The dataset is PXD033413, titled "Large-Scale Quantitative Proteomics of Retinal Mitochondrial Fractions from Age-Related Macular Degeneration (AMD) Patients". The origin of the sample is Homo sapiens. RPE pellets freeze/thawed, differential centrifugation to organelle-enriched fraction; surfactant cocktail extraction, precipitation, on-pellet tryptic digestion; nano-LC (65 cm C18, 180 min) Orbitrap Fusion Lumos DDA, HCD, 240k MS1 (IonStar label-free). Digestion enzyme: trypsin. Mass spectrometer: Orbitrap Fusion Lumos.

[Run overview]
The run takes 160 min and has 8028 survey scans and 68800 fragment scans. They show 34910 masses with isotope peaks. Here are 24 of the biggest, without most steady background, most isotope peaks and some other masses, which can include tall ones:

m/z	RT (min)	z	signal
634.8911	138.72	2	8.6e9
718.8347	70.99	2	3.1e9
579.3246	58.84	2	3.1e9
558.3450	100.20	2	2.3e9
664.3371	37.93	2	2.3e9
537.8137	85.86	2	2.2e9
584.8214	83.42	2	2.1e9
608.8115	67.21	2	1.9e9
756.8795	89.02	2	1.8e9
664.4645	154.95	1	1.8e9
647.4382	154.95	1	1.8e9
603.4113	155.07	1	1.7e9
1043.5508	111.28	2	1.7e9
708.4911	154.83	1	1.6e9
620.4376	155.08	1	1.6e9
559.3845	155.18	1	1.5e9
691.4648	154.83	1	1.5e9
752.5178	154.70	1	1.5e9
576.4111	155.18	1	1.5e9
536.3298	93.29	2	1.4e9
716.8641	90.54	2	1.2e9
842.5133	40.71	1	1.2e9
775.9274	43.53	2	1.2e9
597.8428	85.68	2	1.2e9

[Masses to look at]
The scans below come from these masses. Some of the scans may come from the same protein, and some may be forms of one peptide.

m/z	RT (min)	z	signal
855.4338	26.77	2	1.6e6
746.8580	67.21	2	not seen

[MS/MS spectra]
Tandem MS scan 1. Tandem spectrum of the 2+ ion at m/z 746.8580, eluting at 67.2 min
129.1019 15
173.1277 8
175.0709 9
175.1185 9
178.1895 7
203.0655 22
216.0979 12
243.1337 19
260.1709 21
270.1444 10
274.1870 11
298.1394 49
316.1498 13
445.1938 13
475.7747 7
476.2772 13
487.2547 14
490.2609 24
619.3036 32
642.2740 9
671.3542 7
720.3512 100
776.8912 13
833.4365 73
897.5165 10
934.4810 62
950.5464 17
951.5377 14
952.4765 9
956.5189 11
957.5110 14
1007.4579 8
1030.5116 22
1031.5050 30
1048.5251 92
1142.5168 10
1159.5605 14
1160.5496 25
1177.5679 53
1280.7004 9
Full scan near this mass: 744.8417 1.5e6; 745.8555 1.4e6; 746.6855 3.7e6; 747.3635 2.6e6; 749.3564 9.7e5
Peptide candidates:
* DSLENTLTETE[Methyl]AR [0.65]
* DSLENTLTETEAR[Methyl] [0.15]
Fragments explained for the leading candidate: a2+ = 175.0709, y1+ = 175.1185, b2+ = 203.0655, int NT = 216.0979, int LE = 243.1337, b3-H2O+ = 298.1394, b3+ = 316.1498, b4+ = 445.1938, y4+ = 490.2609, y5+ = 619.3036, b6-H2O+ = 642.2740, y6+ = 720.3512, y7+ = 833.4365, y8+ = 934.4810, y9-H2O+ = 1030.5116, y9-NH3+ = 1031.5050, y9+ = 1048.5251, y10-H2O+ = 1159.5605, y10-NH3+ = 1160.5496, y10+ = 1177.5679

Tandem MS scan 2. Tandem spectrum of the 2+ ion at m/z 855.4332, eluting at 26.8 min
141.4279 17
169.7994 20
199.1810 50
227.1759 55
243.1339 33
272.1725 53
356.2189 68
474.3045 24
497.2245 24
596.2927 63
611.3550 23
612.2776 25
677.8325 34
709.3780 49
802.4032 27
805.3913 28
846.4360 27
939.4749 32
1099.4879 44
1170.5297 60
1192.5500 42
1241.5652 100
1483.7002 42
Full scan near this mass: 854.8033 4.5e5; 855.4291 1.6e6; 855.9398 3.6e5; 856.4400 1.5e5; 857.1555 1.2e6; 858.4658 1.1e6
Peptide candidates:
* IIEIAAC[Carbamidomethyl]HSTHTSAAK [0.90]
Source protein: RCC1 and BTB domain-containing protein 2 (RCBTB2, O95199)
Peaks accounted for: a2+ = 199.1810, b2+ = 227.1759, int IE = 243.1339, b3+ = 356.2189, y12-H2O++ = 612.2776, y13++ = 677.8325, y8+ = 802.4032, parent-H2O++ = 846.4360, y9+ = 939.4749, y10+ = 1099.4879, y11+ = 1170.5297, y12+ = 1241.5652, y14+ = 1483.7002

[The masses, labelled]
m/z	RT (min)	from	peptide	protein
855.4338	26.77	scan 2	IIEIAAC[Carbamidomethyl]HSTHTSAAK	RCBTB2
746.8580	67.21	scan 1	DSLENTLTETE[Methyl]AR (uncertain)	-